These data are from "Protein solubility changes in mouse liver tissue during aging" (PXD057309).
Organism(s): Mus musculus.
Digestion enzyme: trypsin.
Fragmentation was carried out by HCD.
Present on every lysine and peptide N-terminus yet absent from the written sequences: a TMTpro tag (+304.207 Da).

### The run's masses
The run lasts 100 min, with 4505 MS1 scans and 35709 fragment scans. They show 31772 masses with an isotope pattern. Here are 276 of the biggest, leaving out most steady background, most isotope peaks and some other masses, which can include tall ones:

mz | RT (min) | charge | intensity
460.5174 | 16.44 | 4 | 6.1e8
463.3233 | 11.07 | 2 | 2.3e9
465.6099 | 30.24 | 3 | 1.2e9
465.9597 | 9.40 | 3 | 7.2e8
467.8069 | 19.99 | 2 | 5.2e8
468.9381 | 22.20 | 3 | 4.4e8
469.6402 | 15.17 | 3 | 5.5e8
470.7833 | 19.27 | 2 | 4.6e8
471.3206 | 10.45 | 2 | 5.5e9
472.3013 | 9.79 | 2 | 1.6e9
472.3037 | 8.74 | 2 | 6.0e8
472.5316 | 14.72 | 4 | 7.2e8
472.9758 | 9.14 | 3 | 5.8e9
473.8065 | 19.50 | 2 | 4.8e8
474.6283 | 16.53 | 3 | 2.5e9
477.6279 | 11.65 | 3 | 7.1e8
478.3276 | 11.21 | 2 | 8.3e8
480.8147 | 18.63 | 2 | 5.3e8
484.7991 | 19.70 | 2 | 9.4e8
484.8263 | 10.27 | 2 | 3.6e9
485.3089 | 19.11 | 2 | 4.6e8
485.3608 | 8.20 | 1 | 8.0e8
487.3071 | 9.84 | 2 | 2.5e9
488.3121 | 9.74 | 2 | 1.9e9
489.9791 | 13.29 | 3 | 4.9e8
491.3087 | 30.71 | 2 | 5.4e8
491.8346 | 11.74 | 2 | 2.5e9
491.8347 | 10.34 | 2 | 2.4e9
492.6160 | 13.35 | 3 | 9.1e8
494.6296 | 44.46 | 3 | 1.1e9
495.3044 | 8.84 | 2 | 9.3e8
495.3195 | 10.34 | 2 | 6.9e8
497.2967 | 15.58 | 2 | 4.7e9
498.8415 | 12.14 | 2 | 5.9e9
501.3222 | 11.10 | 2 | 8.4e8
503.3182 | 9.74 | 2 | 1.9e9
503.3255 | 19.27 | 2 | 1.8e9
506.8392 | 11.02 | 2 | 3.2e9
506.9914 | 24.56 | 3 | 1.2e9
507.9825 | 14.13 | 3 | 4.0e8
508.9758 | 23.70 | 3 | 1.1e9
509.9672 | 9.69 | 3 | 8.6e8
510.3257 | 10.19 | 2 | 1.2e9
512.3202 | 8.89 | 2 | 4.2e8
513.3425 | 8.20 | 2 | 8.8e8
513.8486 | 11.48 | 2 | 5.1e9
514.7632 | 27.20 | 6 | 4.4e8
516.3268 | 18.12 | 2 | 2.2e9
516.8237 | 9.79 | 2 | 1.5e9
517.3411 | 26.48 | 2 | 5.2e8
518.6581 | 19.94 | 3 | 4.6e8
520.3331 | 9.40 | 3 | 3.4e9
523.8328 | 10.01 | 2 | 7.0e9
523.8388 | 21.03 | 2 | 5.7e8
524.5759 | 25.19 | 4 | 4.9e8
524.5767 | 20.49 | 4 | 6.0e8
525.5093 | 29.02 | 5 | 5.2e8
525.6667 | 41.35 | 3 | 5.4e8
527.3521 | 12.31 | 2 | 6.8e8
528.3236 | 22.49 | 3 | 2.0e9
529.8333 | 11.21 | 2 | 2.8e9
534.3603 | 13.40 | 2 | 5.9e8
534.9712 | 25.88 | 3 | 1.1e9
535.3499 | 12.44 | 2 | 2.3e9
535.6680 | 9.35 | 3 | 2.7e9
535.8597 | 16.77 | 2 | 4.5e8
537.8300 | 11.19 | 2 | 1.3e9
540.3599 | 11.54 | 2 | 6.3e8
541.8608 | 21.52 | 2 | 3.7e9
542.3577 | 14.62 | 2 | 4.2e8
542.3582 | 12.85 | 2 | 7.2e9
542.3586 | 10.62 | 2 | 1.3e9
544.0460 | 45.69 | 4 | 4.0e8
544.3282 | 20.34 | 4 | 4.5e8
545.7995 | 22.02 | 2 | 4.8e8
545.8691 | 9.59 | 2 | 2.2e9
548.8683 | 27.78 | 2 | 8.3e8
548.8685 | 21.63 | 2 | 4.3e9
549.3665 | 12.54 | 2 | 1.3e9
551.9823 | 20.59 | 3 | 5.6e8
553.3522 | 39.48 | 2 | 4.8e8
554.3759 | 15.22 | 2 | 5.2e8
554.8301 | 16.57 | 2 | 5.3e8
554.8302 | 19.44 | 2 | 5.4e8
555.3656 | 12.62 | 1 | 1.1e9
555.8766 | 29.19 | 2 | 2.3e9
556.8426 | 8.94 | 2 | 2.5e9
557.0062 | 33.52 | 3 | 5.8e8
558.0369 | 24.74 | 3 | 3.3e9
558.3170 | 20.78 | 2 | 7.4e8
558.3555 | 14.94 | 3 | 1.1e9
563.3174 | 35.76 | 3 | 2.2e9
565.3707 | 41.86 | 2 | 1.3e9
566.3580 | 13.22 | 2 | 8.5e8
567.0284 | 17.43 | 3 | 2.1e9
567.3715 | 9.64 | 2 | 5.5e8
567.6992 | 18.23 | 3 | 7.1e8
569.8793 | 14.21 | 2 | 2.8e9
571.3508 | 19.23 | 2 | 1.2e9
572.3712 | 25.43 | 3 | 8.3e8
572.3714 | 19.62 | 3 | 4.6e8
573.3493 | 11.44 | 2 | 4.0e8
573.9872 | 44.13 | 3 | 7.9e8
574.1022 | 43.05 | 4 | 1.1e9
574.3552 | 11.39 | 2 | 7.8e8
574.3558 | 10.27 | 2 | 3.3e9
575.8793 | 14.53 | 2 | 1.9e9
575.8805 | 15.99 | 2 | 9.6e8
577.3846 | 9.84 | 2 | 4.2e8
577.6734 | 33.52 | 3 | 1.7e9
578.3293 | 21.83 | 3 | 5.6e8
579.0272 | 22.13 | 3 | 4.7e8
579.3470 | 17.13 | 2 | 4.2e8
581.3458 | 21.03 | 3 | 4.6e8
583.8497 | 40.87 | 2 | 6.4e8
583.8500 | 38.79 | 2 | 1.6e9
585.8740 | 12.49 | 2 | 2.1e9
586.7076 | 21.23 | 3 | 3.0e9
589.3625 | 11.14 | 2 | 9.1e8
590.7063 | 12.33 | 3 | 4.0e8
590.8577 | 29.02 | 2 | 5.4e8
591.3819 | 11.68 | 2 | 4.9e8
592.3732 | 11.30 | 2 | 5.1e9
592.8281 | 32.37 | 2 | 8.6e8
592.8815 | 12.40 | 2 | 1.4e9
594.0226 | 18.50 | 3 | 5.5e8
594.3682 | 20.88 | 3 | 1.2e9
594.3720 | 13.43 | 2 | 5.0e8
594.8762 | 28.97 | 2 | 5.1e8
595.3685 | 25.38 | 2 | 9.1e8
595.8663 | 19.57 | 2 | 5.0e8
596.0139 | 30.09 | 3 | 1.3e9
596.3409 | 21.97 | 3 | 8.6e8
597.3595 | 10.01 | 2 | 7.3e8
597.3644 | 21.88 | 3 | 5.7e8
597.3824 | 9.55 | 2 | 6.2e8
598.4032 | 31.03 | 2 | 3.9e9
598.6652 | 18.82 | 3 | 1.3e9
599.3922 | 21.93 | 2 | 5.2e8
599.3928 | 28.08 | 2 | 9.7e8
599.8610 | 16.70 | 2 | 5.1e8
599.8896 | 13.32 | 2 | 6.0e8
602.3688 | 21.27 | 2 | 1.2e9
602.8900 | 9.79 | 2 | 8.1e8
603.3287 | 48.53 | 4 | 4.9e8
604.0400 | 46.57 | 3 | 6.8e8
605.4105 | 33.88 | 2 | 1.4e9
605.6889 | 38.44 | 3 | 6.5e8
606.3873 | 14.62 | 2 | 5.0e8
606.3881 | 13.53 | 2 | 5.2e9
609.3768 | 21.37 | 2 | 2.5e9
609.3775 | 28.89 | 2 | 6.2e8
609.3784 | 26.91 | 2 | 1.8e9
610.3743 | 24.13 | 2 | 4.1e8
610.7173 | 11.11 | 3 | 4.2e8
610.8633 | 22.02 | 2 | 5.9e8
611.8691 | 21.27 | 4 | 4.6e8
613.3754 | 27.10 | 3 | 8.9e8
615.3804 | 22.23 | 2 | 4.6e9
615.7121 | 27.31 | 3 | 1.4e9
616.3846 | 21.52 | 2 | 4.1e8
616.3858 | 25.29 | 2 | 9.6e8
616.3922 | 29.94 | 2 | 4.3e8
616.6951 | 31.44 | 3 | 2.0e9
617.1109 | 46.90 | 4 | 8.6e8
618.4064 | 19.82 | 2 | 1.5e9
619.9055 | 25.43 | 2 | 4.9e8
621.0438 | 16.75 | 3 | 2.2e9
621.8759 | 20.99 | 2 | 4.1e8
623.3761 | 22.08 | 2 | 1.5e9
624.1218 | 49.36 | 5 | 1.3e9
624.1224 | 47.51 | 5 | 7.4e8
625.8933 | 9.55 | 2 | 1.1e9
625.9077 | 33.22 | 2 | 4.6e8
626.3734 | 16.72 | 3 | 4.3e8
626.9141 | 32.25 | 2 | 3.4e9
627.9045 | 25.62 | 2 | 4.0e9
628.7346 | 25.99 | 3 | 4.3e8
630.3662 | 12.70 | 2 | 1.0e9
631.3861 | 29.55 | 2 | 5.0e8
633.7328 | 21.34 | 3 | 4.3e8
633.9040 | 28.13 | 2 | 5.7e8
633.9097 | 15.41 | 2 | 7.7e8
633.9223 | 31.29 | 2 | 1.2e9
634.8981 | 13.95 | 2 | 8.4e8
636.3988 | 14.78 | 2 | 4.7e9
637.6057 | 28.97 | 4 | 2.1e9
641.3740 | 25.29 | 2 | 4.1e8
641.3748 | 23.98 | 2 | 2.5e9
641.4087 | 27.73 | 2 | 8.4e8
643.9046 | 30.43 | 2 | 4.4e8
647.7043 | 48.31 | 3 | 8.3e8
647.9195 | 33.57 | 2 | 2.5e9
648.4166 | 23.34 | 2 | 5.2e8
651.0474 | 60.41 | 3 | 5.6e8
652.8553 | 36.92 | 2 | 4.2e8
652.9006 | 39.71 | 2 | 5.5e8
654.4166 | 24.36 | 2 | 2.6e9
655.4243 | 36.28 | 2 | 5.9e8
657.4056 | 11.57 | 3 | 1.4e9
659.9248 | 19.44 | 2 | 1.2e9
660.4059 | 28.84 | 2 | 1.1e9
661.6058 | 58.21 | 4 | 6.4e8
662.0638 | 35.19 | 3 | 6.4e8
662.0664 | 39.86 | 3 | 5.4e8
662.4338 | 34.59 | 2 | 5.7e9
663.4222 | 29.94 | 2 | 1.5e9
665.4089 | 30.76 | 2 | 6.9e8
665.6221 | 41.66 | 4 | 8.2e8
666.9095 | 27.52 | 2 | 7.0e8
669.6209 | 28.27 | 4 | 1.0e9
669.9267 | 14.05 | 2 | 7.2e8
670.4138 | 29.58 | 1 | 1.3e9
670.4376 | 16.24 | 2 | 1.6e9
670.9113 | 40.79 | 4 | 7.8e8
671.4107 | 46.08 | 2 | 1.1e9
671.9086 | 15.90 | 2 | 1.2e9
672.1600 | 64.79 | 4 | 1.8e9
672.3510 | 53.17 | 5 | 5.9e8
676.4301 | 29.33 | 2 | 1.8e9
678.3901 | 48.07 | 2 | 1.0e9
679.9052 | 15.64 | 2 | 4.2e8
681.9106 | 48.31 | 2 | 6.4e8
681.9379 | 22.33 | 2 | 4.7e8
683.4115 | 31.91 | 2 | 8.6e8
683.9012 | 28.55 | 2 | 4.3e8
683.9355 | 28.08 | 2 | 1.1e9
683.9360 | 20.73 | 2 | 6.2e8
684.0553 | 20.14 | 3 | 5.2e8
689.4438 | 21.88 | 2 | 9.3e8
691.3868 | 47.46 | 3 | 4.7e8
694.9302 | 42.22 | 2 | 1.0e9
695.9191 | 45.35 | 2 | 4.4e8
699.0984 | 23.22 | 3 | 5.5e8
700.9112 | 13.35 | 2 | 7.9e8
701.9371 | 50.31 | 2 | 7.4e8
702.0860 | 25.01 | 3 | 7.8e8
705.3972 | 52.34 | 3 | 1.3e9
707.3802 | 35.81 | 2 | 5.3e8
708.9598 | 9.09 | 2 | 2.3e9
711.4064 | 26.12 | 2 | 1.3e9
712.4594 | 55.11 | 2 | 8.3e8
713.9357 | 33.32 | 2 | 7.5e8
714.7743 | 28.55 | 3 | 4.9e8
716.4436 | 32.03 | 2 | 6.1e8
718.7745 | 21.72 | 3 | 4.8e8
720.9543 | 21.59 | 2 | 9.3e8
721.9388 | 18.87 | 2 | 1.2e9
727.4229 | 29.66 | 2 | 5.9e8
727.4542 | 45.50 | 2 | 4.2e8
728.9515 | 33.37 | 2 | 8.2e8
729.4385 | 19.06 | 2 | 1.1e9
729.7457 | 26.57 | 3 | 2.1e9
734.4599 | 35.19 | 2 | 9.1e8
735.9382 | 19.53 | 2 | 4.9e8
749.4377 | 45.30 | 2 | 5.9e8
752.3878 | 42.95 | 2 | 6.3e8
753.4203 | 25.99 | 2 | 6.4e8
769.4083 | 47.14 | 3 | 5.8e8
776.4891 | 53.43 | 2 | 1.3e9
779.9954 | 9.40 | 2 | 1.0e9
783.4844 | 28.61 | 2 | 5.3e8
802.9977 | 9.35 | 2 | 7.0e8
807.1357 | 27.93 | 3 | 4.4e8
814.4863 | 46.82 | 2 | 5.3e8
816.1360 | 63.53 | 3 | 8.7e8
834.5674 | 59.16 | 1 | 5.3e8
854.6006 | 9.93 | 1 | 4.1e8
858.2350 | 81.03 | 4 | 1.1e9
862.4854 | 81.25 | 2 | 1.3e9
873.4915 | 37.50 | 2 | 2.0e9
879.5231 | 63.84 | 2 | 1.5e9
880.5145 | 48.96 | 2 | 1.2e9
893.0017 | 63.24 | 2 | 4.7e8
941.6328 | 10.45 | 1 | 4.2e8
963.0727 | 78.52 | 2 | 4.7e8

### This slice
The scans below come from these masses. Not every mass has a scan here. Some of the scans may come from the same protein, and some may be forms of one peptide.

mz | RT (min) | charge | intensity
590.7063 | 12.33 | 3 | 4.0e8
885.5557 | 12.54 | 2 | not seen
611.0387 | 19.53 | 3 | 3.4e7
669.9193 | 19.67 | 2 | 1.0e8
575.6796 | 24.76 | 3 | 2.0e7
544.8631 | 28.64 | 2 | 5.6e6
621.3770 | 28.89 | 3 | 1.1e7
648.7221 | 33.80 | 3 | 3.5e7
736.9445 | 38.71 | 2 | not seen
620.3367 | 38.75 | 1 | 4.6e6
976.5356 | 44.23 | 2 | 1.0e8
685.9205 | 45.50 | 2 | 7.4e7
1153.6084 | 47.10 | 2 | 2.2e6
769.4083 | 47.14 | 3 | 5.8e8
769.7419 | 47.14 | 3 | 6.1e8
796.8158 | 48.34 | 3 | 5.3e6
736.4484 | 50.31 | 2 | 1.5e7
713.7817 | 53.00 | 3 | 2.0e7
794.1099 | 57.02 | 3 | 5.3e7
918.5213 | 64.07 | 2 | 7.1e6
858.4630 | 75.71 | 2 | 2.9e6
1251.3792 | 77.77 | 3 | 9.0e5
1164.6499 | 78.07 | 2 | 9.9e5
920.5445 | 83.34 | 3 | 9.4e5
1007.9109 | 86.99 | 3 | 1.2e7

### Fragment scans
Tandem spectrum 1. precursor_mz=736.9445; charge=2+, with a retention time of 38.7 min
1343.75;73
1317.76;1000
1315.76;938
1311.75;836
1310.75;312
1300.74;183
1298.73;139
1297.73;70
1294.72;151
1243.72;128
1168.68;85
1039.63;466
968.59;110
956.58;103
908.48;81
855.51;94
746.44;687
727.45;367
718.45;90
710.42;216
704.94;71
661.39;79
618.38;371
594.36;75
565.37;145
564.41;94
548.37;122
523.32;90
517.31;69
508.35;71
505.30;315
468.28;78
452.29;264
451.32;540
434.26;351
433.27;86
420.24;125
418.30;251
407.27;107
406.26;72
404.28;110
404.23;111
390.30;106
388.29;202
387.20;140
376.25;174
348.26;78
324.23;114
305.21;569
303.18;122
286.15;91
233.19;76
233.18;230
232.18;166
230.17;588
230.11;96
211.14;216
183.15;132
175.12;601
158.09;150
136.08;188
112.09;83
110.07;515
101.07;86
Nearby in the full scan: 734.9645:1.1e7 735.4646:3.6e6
Labelled peaks: 175.12 (y1), 303.18 (y2), 404.23 (y3), 517.31 (y4), 727.45 (y6), 855.51 (y7), 968.59 (y8), 1039.63 (y9), 434.26 (b1), 505.30 (b2), 618.38 (b3), 746.44 (b4), 956.58 (b6), 158.09 (y1-17), 286.15 (y2-17), 387.20 (y3-17), 710.42 (y6-17), 406.26 (a1), 718.45 (a4), 324.23 (internal-PLL), 101.07 (imm Q), 112.09 (imm R-17), 305.21 (whole tag)
Top hit: EALQPLLTQR (99%)
Source protein: Dedicator of cytokinesis protein 6 (Dock6, Q8VDR9)

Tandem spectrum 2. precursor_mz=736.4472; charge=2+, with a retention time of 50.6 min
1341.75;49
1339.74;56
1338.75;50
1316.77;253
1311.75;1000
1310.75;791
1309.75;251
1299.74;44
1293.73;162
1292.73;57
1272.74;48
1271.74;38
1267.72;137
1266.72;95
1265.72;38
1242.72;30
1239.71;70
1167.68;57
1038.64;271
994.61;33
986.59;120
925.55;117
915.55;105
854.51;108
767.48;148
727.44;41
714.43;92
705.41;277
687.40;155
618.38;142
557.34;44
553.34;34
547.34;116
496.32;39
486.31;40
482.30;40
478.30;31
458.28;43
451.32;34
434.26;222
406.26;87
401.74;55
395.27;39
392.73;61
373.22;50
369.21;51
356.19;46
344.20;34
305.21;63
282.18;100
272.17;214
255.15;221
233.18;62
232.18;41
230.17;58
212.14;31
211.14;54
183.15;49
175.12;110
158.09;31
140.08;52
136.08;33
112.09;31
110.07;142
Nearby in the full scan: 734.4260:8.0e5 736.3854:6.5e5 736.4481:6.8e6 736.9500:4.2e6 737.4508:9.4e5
Labelled peaks: 175.12 (y1), 272.17 (y2), 373.22 (y3), 486.31 (y4), 557.34 (y5), 767.48 (y7), 854.51 (y8), 925.55 (y9), 1038.64 (y10), 434.26 (b1), 547.34 (b2), 618.38 (b3), 705.41 (b4), 915.55 (b6), 986.59 (b7), 158.09 (y1-17), 255.15 (y2-17), 356.19 (y3-17), 687.40 (b4-18), 406.26 (a1), 727.44 (prec-18^2+), 282.18 (internal-PLA), 369.21 (internal-LASP), 395.27 (internal-PLAL), 496.32 (internal-PLALT), 112.09 (imm R-17), 305.21 (whole tag)
Top hit: ELASPLALTPR (99%)
Source protein: Nuclear pore membrane glycoprotein 210 (Nup210, Q9QY81)

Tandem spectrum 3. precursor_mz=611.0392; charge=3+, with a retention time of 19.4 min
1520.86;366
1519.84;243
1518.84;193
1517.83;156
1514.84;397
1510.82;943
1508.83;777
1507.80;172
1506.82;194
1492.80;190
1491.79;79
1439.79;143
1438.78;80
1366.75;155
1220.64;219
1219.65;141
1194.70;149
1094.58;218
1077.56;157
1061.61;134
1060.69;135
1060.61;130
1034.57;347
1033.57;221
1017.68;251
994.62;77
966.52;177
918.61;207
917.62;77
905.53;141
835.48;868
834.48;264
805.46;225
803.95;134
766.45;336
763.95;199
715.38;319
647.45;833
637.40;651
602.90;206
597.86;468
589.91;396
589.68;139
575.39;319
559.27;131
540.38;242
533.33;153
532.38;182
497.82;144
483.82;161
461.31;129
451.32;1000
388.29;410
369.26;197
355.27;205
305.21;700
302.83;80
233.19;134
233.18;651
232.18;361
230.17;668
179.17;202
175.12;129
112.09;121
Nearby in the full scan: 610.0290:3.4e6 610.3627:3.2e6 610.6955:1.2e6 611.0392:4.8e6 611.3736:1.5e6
Labelled peaks: 451.32 (y1), 637.40 (y2), 766.45 (y3), 966.52 (y5), 1094.58 (y6), 369.26 (b1^2+), 994.62 (b3), 497.82 (b3^2+), 533.33 (b4^2+), 1194.70 (b5), 597.86 (b5^2+), 1077.56 (y6-17), 305.21 (whole tag)
Top hit: KQEAEWK (99%)
Source protein: Clathrin light chain A (Clta, O08585)

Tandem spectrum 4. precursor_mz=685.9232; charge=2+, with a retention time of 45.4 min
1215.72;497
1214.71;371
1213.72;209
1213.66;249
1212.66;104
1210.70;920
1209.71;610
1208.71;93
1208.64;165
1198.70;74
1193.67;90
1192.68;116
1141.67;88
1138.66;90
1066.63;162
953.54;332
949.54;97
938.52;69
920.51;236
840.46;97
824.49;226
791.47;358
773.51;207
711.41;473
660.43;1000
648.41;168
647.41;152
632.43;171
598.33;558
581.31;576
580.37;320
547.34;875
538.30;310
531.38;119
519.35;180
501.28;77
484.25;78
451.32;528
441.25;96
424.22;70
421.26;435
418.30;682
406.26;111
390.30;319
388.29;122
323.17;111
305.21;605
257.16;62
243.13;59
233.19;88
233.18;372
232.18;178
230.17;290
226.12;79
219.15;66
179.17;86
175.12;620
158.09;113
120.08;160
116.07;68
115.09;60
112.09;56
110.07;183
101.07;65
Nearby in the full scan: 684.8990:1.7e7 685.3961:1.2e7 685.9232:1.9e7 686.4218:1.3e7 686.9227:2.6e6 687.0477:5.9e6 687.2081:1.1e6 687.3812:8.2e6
Labelled peaks: 175.12 (y1), 501.28 (y4), 598.33 (y5), 711.41 (y6), 840.46 (y7), 953.54 (y8), 418.30 (b1), 531.38 (b2), 660.43 (b3), 773.51 (b4), 158.09 (y1-17), 484.25 (y4-17), 581.31 (y5-17), 390.30 (a1), 632.43 (a3), 323.17 (internal-PPQ), 424.22 (internal-PPQT), 101.07 (imm Q), 112.09 (imm R-17), 305.21 (whole tag)
Top hit: LLEIPPQTR (99%)
Source protein: Lysophosphatidic acid phosphatase type 6 (Acp6, Q8BP40)

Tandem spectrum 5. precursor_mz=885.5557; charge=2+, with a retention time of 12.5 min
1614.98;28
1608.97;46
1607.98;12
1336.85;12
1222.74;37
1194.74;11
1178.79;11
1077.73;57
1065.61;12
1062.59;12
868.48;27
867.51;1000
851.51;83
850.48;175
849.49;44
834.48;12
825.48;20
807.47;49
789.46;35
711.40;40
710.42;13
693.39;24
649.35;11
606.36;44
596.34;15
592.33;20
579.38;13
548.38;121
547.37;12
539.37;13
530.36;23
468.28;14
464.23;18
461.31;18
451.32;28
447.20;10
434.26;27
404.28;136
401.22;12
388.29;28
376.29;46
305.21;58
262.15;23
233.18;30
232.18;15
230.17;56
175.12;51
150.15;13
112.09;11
Labelled peaks: 451.32 (y1), 548.38 (y2), 1077.73 (y4), 539.37 (y4^2+), 1178.79 (y5), 1336.85 (y7), 434.26 (b1), 592.33 (b3), 1222.74 (b6), 530.36 (y2-18), 1194.74 (a6), 305.21 (whole tag)
Top hit: EGTTPKPK (90%)
Source protein: Large ribosomal subunit protein eL37 (Rpl37, Q9D823)

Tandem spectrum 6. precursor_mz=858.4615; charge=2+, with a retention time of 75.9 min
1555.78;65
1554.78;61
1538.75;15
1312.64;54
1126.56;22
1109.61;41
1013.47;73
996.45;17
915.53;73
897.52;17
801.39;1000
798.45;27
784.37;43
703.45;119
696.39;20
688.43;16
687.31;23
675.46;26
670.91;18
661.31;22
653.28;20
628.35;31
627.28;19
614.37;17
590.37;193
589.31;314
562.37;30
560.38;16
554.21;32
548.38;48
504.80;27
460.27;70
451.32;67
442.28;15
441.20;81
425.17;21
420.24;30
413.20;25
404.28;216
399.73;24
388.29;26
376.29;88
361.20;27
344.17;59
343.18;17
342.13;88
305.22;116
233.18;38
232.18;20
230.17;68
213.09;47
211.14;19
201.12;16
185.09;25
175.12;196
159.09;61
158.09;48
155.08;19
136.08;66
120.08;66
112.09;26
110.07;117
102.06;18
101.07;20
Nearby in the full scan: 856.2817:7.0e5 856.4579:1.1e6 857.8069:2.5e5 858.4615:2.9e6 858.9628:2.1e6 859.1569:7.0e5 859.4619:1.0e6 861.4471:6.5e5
Labelled peaks: 175.12 (y1), 361.20 (y2), 460.27 (y3), 589.31 (y4), 801.39 (y6), 1013.47 (y8), 1126.56 (y9), 1312.64 (y10), 404.28 (b1), 590.37 (b2), 703.45 (b3), 915.53 (b5), 158.09 (y1-17), 344.17 (y2-17), 687.31 (y5-17), 784.37 (y6-17), 996.45 (y8-17), 897.52 (b5-18), 1109.61 (b7-18), 376.29 (a1), 562.37 (a2), 675.46 (a3), 185.09 (internal-PD-28), 211.14 (internal-IP), 213.09 (internal-PD), 342.13 (internal-PDE), 425.17 (internal-PDPD), 441.20 (internal-PDEV), 554.21 (internal-PDPDE), 627.28 (internal-PDEVW), 653.28 (internal-PDPDEV), 102.06 (imm E), 112.09 (imm R-17), 159.09 (imm W), 305.22 (whole tag)
Top hit: VWIPDPDEVWR (99%)
Source protein: Unconventional myosin-Vb (Myo5b, P21271)

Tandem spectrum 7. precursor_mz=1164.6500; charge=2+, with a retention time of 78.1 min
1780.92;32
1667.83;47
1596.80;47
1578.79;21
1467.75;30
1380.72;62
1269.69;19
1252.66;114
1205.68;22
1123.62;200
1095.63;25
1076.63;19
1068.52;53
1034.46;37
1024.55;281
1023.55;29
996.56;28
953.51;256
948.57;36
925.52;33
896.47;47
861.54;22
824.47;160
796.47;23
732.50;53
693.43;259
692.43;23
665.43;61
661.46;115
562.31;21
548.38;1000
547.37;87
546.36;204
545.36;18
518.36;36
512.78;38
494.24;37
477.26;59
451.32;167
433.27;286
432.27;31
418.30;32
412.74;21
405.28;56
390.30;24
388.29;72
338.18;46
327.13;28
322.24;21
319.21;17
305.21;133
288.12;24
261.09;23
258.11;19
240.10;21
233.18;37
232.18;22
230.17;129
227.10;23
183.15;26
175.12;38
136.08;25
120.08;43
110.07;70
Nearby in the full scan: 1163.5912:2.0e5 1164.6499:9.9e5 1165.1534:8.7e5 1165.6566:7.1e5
Labelled peaks: 451.32 (y1), 548.38 (y2), 661.46 (y3), 732.50 (y4), 861.54 (y5), 948.57 (y6), 1076.63 (y7), 1205.68 (y8), 433.27 (b1), 546.36 (b2), 693.43 (b3), 824.47 (b4), 953.51 (b5), 1024.55 (b6), 1123.62 (b7), 1252.66 (b8), 1380.72 (b9), 1467.75 (b10), 1596.80 (b11), 1667.83 (b12), 1780.92 (b13), 1578.79 (b11-18), 405.28 (a1), 518.36 (a2), 665.43 (a3), 796.47 (a4), 925.52 (a5), 996.56 (a6), 1095.63 (a7), 240.10 (internal-EQ-18), 258.11 (internal-EQ), 261.09 (internal-ME), 288.12 (internal-SEA), 120.08 (imm F), 305.21 (whole tag)
Top hit: QLFMEAVEQSEALPK (99%)
Source protein: Transport and Golgi organization 2 homolog (Tango2, P54797)

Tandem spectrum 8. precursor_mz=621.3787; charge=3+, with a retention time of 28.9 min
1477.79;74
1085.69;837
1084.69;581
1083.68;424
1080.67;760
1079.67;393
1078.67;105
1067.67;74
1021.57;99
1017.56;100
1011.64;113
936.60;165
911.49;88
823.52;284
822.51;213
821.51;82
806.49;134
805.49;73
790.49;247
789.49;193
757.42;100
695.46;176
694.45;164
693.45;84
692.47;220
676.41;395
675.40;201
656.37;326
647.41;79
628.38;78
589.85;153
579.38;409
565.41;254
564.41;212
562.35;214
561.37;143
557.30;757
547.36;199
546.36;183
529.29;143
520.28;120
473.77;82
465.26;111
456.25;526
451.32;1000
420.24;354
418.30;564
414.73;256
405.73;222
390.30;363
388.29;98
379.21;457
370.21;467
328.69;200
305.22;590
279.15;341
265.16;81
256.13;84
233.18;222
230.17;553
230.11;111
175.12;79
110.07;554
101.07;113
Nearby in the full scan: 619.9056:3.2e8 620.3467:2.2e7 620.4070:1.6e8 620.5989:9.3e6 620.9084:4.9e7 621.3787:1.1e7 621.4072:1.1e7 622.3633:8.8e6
Labelled peaks: 451.32 (y1), 579.38 (y2), 692.47 (y3), 420.24 (b1), 557.30 (b2), 279.15 (b2^2+), 656.37 (b3), 328.69 (b3^2+), 757.42 (b4), 379.21 (b4^2+), 414.73 (b5^2+), 465.26 (b6^2+), 529.29 (b7^2+), 561.37 (y2-18), 562.35 (y2-17), 370.21 (b4-18^2+), 405.73 (b5-18^2+), 911.49 (b6-18), 456.25 (b6-18^2+), 520.28 (b7-18^2+), 628.38 (a3), 230.11 (internal-TQ), 101.07 (imm Q), 110.07 (imm H), 305.22 (whole tag)
Top hit: DHVTATQLIQK (90%)
Source protein: Lipopolysaccharide-responsive and beige-like anchor protein (Lrba, Q9ESE1)

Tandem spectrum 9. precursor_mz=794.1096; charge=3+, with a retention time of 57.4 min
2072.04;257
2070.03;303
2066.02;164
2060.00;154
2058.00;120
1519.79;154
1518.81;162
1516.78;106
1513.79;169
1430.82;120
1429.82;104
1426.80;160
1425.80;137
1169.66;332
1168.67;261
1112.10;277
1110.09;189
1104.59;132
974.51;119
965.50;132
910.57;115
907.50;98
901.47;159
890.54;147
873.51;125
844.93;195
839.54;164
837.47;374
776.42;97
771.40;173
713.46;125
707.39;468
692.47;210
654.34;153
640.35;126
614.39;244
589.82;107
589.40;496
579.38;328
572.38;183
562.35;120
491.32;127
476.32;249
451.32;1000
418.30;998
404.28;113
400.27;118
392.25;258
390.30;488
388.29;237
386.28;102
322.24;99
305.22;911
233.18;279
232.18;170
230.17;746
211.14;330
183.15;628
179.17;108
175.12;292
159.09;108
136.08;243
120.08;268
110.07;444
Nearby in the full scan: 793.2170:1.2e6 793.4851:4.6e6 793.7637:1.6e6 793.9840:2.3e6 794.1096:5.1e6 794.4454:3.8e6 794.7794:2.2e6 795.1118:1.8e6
Labelled peaks: 451.32 (y1), 579.38 (y2), 692.47 (y3), 839.54 (y4), 910.57 (y5), 837.47 (y11^2+), 392.25 (b1), 491.32 (b2), 707.39 (b4), 589.82 (b8^2+), 654.34 (b9^2+), 771.40 (b11^2+), 844.93 (b12^2+), 901.47 (b13^2+), 965.50 (b14^2+), 562.35 (y2-17), 776.42 (b5-18), 120.08 (imm F), 136.08 (imm Y), 305.22 (whole tag)
Top hit: SVTDSIRDEYAFLQK (99%)
Source protein: Dynamin-1-like protein (Dnm1l, Q8K1M6)

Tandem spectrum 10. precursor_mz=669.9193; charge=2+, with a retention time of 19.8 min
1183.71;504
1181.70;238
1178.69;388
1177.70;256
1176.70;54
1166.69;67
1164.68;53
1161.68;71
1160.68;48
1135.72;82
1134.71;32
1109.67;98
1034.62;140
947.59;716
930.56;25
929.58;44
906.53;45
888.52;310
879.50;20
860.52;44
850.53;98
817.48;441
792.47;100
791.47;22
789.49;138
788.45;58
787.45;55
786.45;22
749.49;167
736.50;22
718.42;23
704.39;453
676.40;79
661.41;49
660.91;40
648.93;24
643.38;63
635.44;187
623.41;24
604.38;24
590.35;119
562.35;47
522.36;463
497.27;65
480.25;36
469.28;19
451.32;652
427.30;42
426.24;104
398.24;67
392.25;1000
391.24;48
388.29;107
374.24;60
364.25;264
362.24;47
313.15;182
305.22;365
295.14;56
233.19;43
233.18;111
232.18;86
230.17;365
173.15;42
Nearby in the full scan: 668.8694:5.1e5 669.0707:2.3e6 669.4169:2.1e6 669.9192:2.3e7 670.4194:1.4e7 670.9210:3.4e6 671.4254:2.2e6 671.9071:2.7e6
Labelled peaks: 451.32 (y1), 522.36 (y2), 635.44 (y3), 749.49 (y4), 850.53 (y5), 947.59 (y6), 392.25 (b1), 590.35 (b3), 704.39 (b4), 817.48 (b5), 888.52 (b6), 929.58 (y6-18), 930.56 (y6-17), 364.25 (a1), 562.35 (a3), 676.40 (a4), 789.49 (a5), 860.52 (a6), 660.91 (prec-18^2+), 661.41 (prec-17^2+), 295.14 (internal-PTN-18), 313.15 (internal-PTN), 426.24 (internal-PTNL), 497.27 (internal-PTNLA), 305.22 (whole tag)
Top hit: SPTNLAK (99%)
Source protein: Gag-Pol polyprotein (gag-pro-pol, G4V4Z1)

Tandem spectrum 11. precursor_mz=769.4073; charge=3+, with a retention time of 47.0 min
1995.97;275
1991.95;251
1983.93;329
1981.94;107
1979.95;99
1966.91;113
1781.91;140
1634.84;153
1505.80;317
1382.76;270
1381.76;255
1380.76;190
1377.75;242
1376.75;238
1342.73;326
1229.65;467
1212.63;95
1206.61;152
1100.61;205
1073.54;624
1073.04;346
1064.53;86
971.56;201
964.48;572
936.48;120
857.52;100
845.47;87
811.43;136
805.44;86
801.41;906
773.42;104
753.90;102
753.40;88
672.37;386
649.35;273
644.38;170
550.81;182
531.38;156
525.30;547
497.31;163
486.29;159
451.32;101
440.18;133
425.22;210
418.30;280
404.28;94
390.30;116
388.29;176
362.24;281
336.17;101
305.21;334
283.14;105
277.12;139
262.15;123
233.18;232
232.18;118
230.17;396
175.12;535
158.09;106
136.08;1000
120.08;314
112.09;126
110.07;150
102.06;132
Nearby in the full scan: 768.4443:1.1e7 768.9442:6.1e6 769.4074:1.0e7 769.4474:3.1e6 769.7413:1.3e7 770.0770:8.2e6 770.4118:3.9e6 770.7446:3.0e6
Labelled peaks: 175.12 (y1), 262.15 (y2), 425.22 (y3), 857.52 (y4), 971.56 (y5), 486.29 (y5^2+), 1100.61 (y6), 550.81 (y6^2+), 1229.65 (y7), 1342.73 (y8), 1505.80 (y9), 753.40 (y9^2+), 1634.84 (y10), 1781.91 (y11), 362.24 (b1), 525.30 (b2), 672.37 (b3), 801.41 (b4), 964.48 (b5), 1206.61 (b7), 158.09 (y1-17), 1212.63 (y7-17), 497.31 (a2), 644.38 (a3), 773.42 (a4), 936.48 (a5), 277.12 (internal-FE), 440.18 (internal-YFE), 805.44 (internal-EENK), 102.06 (imm E), 112.09 (imm R-17), 120.08 (imm F), 136.08 (imm Y), 305.21 (whole tag), 753.90 (y9^2+ iso1)
Top hit: GYFEYIEENKYSR (99%)
Source protein: Heterogeneous nuclear ribonucleoprotein U (Hnrnpu, Q8VEK3)

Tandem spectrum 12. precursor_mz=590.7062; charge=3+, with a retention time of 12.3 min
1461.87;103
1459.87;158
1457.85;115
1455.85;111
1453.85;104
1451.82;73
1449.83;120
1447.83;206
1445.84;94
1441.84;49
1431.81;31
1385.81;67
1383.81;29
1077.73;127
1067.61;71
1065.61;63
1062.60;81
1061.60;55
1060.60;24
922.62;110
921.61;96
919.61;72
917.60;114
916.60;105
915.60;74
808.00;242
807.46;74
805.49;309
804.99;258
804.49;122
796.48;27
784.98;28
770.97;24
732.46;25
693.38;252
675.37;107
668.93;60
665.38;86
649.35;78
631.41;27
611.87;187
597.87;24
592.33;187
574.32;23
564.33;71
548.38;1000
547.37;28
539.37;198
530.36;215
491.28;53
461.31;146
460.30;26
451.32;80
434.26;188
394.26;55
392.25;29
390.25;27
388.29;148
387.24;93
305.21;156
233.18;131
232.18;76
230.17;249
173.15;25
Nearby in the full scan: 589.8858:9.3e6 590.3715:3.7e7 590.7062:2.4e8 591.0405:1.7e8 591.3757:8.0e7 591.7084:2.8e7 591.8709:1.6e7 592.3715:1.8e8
Same neutral mass as scan 5, in a different charge state and at about the same time. Shared peaks include scan 5's b1, b3, y1, y2, y4 and y4^2+.
Labelled peaks: 451.32 (y1), 548.38 (y2), 1077.73 (y4), 539.37 (y4^2+), 668.93 (y7^2+), 434.26 (b1), 491.28 (b2), 592.33 (b3), 693.38 (b4), 611.87 (b6^2+), 530.36 (y2-18), 631.41 (y6-18^2+), 574.32 (b3-18), 675.37 (b4-18), 564.33 (a3), 665.38 (a4), 732.46 (internal-TTPK), 305.21 (whole tag)
Top hit: EGTTPKPK (99%)
Source protein: Large ribosomal subunit protein eL37 (Rpl37, Q9D823)

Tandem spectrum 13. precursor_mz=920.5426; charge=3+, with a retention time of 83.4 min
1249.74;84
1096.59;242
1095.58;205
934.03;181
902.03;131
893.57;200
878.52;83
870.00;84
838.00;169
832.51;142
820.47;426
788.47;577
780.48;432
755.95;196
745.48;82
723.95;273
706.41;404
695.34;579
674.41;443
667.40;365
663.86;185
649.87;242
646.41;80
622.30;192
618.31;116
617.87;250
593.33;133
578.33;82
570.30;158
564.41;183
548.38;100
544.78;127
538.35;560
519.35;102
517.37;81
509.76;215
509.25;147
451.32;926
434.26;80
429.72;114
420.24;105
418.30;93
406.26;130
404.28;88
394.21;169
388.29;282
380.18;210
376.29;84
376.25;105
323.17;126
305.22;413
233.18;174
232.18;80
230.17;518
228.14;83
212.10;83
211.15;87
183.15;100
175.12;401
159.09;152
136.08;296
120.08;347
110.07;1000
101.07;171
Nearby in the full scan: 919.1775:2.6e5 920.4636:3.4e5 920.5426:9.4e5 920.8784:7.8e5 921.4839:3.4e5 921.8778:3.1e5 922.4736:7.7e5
Labelled peaks: 451.32 (y1), 538.35 (y2), 667.40 (y3), 780.48 (y4), 893.57 (y5), 1249.74 (y8), 593.33 (b5^2+), 649.87 (b6^2+), 706.41 (b7^2+), 755.95 (b8^2+), 820.47 (b9^2+), 870.00 (b10^2+), 934.03 (b11^2+), 618.31 (b3-64), 101.07 (imm Q), 305.22 (whole tag)
Top hit: M[+15.9949]DDKALLVEVQLLESK (99%)
Source protein: 26S proteasome non-ATPase regulatory subunit 11 (Psmd11, Q8BG32)

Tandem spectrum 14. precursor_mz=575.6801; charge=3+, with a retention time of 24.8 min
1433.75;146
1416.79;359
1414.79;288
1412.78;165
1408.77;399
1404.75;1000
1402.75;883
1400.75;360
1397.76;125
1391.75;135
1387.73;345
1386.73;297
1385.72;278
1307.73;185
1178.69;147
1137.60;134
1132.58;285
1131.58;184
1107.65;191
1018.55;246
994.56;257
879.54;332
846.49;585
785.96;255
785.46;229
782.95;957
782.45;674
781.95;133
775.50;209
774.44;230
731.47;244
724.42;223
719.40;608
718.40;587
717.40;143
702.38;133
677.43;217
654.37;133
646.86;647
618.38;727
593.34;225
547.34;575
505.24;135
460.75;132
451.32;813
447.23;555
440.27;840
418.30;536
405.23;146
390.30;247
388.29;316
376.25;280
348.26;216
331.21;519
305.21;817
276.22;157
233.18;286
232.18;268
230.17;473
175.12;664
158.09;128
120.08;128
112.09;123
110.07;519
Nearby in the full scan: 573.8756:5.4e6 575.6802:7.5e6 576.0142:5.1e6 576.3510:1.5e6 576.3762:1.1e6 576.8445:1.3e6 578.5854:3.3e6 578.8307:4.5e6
Labelled peaks: 451.32 (y1), 879.54 (y5), 440.27 (y5^2+), 994.56 (y6), 1107.65 (y7), 1178.69 (y8), 1307.73 (y9), 654.37 (y9^2+), 418.30 (b1), 547.34 (b2), 618.38 (b3), 731.47 (b4), 846.49 (b5), 677.43 (y3-17), 390.30 (a1), 112.09 (imm R-17), 305.21 (whole tag)
Top hit: LEALDANSRK (99%)
Source protein: Clathrin light chain A (Clta, O08585)

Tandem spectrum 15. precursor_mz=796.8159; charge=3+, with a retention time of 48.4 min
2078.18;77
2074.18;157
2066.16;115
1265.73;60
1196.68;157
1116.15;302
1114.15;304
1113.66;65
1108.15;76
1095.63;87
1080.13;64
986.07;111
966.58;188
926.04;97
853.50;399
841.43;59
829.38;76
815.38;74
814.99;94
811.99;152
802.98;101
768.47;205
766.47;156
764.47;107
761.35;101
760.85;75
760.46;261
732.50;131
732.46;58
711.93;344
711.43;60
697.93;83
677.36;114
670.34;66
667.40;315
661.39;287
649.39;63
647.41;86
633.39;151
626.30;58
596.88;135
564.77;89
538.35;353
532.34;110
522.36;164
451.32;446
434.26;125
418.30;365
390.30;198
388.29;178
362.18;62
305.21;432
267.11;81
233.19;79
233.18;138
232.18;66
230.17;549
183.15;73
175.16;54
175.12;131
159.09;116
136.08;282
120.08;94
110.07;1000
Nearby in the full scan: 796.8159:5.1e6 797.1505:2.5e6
Labelled peaks: 451.32 (y1), 538.35 (y2), 667.40 (y3), 766.47 (y4), 853.50 (y5), 966.58 (y6), 1095.63 (y7), 1196.68 (y8), 814.99 (y9^2+), 986.07 (y12^2+), 418.30 (b1), 532.34 (b2), 661.39 (b3), 760.46 (b4), 596.88 (b5^2+), 647.41 (b6^2+), 711.93 (b7^2+), 768.47 (b8^2+), 811.99 (b9^2+), 926.04 (b11^2+), 649.39 (y3-18), 802.98 (b9-18^2+), 390.30 (a1), 633.39 (a3), 732.46 (a4), 305.21 (whole tag)
Top hit: INEVKTEISVESK (99%)
Source protein: Twinfilin-2 (Twf2, Q9Z0P5)

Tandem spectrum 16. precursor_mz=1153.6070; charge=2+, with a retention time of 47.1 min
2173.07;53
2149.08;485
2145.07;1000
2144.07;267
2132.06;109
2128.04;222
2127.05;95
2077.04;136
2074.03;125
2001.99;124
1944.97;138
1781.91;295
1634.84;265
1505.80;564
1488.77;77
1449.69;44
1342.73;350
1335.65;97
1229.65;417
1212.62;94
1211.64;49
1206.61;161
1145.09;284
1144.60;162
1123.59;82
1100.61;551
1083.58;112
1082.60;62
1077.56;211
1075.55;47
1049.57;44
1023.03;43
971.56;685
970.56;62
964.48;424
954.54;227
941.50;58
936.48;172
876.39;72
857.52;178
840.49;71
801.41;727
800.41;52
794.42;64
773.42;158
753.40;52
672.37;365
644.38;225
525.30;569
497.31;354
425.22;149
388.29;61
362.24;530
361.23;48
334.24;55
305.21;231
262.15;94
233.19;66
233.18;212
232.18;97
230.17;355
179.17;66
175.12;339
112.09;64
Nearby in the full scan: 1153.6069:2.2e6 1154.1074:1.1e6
The same neutral mass as scan 11, at another charge and at about the same time. Shared peaks include that scan's y5, y6, y7, y8, y9, y9^2+, y10 and y11.
Labelled peaks: 175.12 (y1), 262.15 (y2), 425.22 (y3), 857.52 (y4), 971.56 (y5), 1100.61 (y6), 1229.65 (y7), 1342.73 (y8), 1505.80 (y9), 753.40 (y9^2+), 1634.84 (y10), 1781.91 (y11), 1944.97 (y12), 362.24 (b1), 525.30 (b2), 672.37 (b3), 801.41 (b4), 964.48 (b5), 1077.56 (b6), 1206.61 (b7), 1335.65 (b8), 1449.69 (b9), 941.50 (b10^2+), 1023.03 (b11^2+), 840.49 (y4-17), 954.54 (y5-17), 1082.60 (y6-18), 1083.58 (y6-17), 1211.64 (y7-18), 1212.62 (y7-17), 1488.77 (y9-17), 334.24 (a1), 497.31 (a2), 644.38 (a3), 773.42 (a4), 936.48 (a5), 1049.57 (a6), 1144.60 (prec-18^2+), 1145.09 (prec-17^2+), 112.09 (imm R-17), 305.21 (whole tag)
Top hit: GYFEYIEENKYSR (99%)
Source protein: Heterogeneous nuclear ribonucleoprotein U (Hnrnpu, Q8VEK3)

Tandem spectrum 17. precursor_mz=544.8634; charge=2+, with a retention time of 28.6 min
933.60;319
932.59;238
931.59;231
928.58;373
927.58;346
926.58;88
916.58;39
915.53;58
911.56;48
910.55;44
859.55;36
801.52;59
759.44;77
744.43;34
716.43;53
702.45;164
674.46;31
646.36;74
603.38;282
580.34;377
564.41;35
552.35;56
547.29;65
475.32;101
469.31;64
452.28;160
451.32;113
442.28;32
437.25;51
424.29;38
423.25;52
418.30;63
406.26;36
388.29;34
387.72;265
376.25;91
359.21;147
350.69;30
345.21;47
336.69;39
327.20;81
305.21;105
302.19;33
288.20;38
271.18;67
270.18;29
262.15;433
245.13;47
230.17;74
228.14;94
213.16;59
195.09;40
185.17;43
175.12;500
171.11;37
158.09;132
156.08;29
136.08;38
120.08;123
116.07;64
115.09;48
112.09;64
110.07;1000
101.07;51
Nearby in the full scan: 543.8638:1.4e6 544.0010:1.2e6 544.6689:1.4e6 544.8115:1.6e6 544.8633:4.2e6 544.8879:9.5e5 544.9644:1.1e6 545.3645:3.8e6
Labelled peaks: 175.12 (y1), 288.20 (y2), 376.25 (b1), 475.32 (b2), 603.38 (b3), 702.45 (b4), 801.52 (b5), 158.09 (y1-17), 271.18 (y2-17), 469.31 (y4-17), 674.46 (a4), 101.07 (imm Q), 112.09 (imm R-17), 305.21 (whole tag)
Top hit: AVQVVLR (99%)
Source protein: E3 SUMO-protein ligase PIAS4 (Pias4, Q9JM05)
Another precursor seems to contribute: FQHGVIVAVDSR (3+, m/z 544.65): 262.15 (y2), 547.29 (y5), 580.34 (b2), 646.36 (y6), 759.44 (y7), 915.53 (y9)

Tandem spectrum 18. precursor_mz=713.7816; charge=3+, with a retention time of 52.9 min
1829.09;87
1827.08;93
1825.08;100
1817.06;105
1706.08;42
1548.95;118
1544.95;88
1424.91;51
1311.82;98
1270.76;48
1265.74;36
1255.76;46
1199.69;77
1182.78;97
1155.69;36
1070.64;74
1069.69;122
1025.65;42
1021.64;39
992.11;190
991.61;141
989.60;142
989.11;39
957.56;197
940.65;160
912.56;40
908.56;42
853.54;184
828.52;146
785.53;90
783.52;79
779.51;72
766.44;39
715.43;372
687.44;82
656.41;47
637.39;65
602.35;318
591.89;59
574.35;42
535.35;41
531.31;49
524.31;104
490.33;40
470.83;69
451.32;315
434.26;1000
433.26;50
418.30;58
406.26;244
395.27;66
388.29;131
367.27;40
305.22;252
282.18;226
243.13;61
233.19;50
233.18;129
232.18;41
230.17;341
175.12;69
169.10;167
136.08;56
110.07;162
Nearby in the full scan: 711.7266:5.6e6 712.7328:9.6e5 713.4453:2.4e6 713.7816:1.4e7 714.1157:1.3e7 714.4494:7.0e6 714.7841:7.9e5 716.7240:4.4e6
Labelled peaks: 451.32 (y1), 940.65 (y3), 470.83 (y3^2+), 1069.69 (y4), 535.35 (y4^2+), 1182.78 (y5), 591.89 (y5^2+), 1311.82 (y6), 656.41 (y6^2+), 1424.91 (y7), 1706.08 (y10), 853.54 (y10^2+), 434.26 (b1), 531.31 (b2), 602.35 (b3), 715.43 (b4), 828.52 (b5), 957.56 (b6), 1070.64 (b7), 1199.69 (b8), 406.26 (a1), 574.35 (a3), 687.44 (a4), 169.10 (internal-PA), 243.13 (internal-LE), 282.18 (internal-PAL), 395.27 (internal-PALL), 490.33 (internal-GK), 524.31 (internal-PALLE), 637.39 (internal-PALLEL), 305.22 (whole tag)
Top hit: EPALLELEGKK (99%)
Source protein: Adenylyl cyclase-associated protein 1 (Cap1, P40124)

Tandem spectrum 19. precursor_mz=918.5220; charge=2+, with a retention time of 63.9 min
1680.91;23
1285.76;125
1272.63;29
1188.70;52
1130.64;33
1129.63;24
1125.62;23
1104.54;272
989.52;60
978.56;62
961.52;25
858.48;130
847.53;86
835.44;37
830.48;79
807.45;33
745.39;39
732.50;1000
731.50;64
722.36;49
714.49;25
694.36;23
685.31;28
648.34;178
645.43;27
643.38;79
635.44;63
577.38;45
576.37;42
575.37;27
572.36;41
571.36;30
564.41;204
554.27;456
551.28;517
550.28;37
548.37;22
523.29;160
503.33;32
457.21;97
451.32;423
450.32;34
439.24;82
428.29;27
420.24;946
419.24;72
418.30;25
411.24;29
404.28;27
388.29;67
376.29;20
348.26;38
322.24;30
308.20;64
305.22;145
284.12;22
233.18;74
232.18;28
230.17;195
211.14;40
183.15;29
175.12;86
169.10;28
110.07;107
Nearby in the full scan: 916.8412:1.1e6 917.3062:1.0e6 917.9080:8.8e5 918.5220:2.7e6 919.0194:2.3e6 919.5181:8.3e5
Labelled peaks: 451.32 (y1), 564.41 (y2), 635.44 (y3), 732.50 (y4), 847.53 (y5), 978.56 (y6), 1188.70 (y8), 1285.76 (y9), 643.38 (y9^2+), 420.24 (b1), 551.28 (b2), 648.34 (b3), 745.39 (b4), 858.48 (b5), 989.52 (b6), 1104.54 (b7), 1272.63 (b9), 714.49 (y4-18), 523.29 (a2), 830.48 (a5), 961.52 (a6), 169.10 (internal-PA), 183.15 (internal-PL-28), 211.14 (internal-PL), 284.12 (internal-DPA), 308.20 (internal-PPL), 439.24 (internal-MPPL), 457.21 (internal-PLMD), 554.27 (internal-PPLMD), 305.22 (whole tag)
Top hit: DMPPLMDPALK (99%)
Source protein: Glutathione S-transferase theta-3 (Gstt3, Q99L20)

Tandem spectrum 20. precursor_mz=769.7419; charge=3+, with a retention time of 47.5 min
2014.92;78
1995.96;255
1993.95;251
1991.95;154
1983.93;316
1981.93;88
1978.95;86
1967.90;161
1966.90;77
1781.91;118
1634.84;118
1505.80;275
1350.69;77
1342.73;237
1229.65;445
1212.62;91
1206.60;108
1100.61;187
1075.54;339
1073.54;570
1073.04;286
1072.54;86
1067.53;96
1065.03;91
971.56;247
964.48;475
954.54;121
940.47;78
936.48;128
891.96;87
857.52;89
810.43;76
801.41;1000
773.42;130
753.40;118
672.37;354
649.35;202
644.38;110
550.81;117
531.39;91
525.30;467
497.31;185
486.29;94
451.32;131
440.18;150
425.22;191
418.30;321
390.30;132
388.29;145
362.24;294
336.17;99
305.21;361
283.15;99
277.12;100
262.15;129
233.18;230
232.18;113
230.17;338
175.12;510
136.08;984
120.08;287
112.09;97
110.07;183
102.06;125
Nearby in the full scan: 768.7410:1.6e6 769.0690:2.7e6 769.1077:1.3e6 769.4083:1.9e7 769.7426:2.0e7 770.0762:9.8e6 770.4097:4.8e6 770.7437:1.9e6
Labelled peaks: 175.12 (y1), 262.15 (y2), 425.22 (y3), 857.52 (y4), 971.56 (y5), 486.29 (y5^2+), 1100.61 (y6), 550.81 (y6^2+), 1229.65 (y7), 1342.73 (y8), 1505.80 (y9), 753.40 (y9^2+), 1634.84 (y10), 1781.91 (y11), 362.24 (b1), 525.30 (b2), 672.37 (b3), 801.41 (b4), 964.48 (b5), 1206.60 (b7), 954.54 (y5-17), 1212.62 (y7-17), 497.31 (a2), 644.38 (a3), 773.42 (a4), 936.48 (a5), 277.12 (internal-FE), 440.18 (internal-YFE), 102.06 (imm E), 112.09 (imm R-17), 120.08 (imm F), 136.08 (imm Y), 305.21 (whole tag)
Top hit: GYFEYIEENKYSR via the M+1 peak (90%)
Source protein: Heterogeneous nuclear ribonucleoprotein U (Hnrnpu, Q8VEK3)

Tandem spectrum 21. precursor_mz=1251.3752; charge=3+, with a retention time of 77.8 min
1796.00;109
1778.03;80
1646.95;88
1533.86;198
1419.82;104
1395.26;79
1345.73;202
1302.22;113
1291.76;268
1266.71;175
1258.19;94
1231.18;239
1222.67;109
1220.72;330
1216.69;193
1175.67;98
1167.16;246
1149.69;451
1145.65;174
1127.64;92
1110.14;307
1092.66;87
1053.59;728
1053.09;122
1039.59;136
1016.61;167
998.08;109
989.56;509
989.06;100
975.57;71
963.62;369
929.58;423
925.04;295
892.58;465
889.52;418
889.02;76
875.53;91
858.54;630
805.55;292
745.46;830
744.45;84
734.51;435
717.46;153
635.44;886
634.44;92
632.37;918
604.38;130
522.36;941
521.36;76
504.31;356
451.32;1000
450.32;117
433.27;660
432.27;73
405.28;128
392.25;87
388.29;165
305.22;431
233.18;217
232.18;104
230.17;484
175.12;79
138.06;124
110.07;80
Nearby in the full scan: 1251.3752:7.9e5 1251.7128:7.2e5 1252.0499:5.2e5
Labelled peaks: 451.32 (y1), 522.36 (y2), 635.44 (y3), 734.51 (y4), 805.55 (y5), 892.58 (y6), 963.62 (y7), 1092.66 (y8), 1149.69 (y9), 1220.72 (y10), 1291.76 (y11), 1419.82 (y12), 1533.86 (y13), 1646.95 (y14), 433.27 (b1), 504.31 (b2), 632.37 (b3), 745.46 (b4), 858.54 (b5), 929.58 (b6), 1016.61 (b7), 1145.65 (b8), 1216.69 (b9), 1345.73 (b10), 1778.03 (b11), 889.52 (b11^2+), 925.04 (b12^2+), 989.56 (b13^2+), 1053.59 (b14^2+), 1110.14 (b15^2+), 1167.16 (b16^2+), 1231.18 (b17^2+), 1266.71 (b18^2+), 1302.22 (b19^2+), 1395.26 (b21^2+), 1127.64 (b8-18), 1222.67 (b17-17^2+), 1258.19 (b18-17^2+), 405.28 (a1), 604.38 (a3), 717.46 (a4), 305.22 (whole tag)
Top hit: QAQILASEAEKAEQINQAAGEASAVLAK (99%)
Source protein: Stomatin-like protein 2, mitochondrial (Stoml2, Q99JB2)

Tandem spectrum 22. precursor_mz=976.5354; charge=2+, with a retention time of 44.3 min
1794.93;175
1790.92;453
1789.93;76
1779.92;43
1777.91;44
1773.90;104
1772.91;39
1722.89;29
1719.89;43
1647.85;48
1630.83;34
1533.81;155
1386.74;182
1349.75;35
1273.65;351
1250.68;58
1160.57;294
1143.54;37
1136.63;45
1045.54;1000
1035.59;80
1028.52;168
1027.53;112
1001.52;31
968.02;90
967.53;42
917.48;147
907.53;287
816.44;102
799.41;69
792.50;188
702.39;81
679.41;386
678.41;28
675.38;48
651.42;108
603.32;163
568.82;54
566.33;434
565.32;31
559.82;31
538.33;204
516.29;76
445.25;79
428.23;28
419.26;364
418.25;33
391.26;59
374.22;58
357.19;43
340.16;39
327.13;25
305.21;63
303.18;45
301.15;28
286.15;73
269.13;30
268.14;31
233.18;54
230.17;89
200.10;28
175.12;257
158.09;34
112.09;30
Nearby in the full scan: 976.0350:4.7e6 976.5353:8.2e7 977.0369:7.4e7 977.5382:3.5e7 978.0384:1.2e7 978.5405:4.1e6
Labelled peaks: 175.12 (y1), 303.18 (y2), 374.22 (y3), 445.25 (y4), 516.29 (y5), 603.32 (y6), 702.39 (y7), 816.44 (y8), 917.48 (y9), 1045.54 (y10), 1160.57 (y11), 1273.65 (y12), 1386.74 (y13), 1533.81 (y14), 419.26 (b1), 566.33 (b2), 679.41 (b3), 792.50 (b4), 907.53 (b5), 1035.59 (b6), 1136.63 (b7), 1250.68 (b8), 1349.75 (b9), 158.09 (y1-17), 286.15 (y2-17), 357.19 (y3-17), 428.23 (y4-17), 799.41 (y8-17), 1027.53 (y10-18), 1028.52 (y10-17), 1143.54 (y11-17), 391.26 (a1), 538.33 (a2), 651.42 (a3), 967.53 (prec-18^2+), 968.02 (prec-17^2+), 200.10 (internal-AQ), 301.15 (internal-NVS), 112.09 (imm R-17), 305.21 (whole tag)
Top hit: NFILDQTNVSAAAQR (99%)
Source protein: Heterogeneous nuclear ribonucleoprotein U (Hnrnpu, Q8VEK3)

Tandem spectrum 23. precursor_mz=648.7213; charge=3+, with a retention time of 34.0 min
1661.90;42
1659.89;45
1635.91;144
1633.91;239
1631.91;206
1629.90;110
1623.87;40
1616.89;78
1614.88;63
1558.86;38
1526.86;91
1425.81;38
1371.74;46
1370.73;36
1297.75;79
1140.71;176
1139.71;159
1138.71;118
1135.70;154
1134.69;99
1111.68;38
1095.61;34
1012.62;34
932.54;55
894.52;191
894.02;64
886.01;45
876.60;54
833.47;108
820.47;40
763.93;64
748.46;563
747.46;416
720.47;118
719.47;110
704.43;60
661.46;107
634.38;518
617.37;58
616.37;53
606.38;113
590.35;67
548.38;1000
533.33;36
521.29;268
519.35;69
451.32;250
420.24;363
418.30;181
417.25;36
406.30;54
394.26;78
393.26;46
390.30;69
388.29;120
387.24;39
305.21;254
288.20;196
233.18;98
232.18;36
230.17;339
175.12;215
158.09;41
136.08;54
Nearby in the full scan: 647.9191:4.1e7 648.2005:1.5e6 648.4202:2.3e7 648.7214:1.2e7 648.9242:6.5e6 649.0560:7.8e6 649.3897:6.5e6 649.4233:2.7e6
Labelled peaks: 175.12 (y1), 288.20 (y2), 417.25 (y3), 1012.62 (y5), 1111.68 (y6), 1297.75 (y8), 1425.81 (y9), 1526.86 (y10), 763.93 (y10^2+), 418.30 (b1), 519.35 (b2), 704.43 (b4), 833.47 (b5), 932.54 (b6), 1095.61 (b7), 158.09 (y1-17), 820.47 (b9-17^2+), 390.30 (a1), 136.08 (imm Y), 305.21 (whole tag)
Top hit: LTQGEVYKELR (99%)
Source protein: Fatty acid synthase (Fasn, P19096)

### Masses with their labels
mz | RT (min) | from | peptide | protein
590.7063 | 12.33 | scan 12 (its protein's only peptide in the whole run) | EGTTPKPK | Rpl37 (rests on one peptide)
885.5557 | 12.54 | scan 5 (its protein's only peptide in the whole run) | EGTTPKPK | Rpl37 (rests on one peptide)
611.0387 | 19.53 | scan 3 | KQEAEWK | Clta
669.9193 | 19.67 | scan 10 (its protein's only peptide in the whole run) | SPTNLAK | gag-pro-pol (rests on one peptide)
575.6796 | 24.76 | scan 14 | LEALDANSRK | Clta
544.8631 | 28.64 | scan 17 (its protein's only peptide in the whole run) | AVQVVLR | Pias4 (rests on one peptide)
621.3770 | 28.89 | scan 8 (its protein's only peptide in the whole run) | DHVTATQLIQK | Lrba (rests on one peptide)
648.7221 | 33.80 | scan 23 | LTQGEVYKELR | Fasn
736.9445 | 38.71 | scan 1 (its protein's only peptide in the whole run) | EALQPLLTQR | Dock6 (rests on one peptide)
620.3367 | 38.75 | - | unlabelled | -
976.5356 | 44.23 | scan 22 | NFILDQTNVSAAAQR | Hnrnpu
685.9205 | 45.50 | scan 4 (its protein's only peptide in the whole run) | LLEIPPQTR | Acp6 (rests on one peptide)
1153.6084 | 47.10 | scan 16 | GYFEYIEENKYSR | Hnrnpu
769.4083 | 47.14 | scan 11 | GYFEYIEENKYSR | Hnrnpu
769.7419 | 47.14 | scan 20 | GYFEYIEENKYSR via the M+1 peak | Hnrnpu
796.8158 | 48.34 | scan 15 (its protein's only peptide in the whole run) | INEVKTEISVESK | Twf2 (rests on one peptide)
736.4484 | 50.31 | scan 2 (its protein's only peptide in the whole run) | ELASPLALTPR | Nup210 (rests on one peptide)
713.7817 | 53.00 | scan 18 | EPALLELEGKK | Cap1
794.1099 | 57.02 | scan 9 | SVTDSIRDEYAFLQK | Dnm1l
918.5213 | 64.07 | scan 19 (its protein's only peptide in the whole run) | DMPPLMDPALK | Gstt3 (rests on one peptide)
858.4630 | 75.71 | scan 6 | VWIPDPDEVWR | Myo5b
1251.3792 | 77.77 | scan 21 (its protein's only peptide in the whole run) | QAQILASEAEKAEQINQAAGEASAVLAK | Stoml2 (rests on one peptide)
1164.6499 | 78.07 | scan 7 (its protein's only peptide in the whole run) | QLFMEAVEQSEALPK | Tango2 (rests on one peptide)
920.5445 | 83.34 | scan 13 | M[+15.9949]DDKALLVEVQLLESK | Psmd11
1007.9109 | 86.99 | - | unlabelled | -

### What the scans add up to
- Scans 3 and 14: 2 peptides of Clathrin light chain A (Clta, O08585). These scans cover residues 120-135 of its 235 residues.
- Scans 11, 16, 20 and 22: 2 peptides of Heterogeneous nuclear ribonucleoprotein U (Hnrnpu, Q8VEK3). These scans cover residues 232-244 and 552-566 of its 800 residues.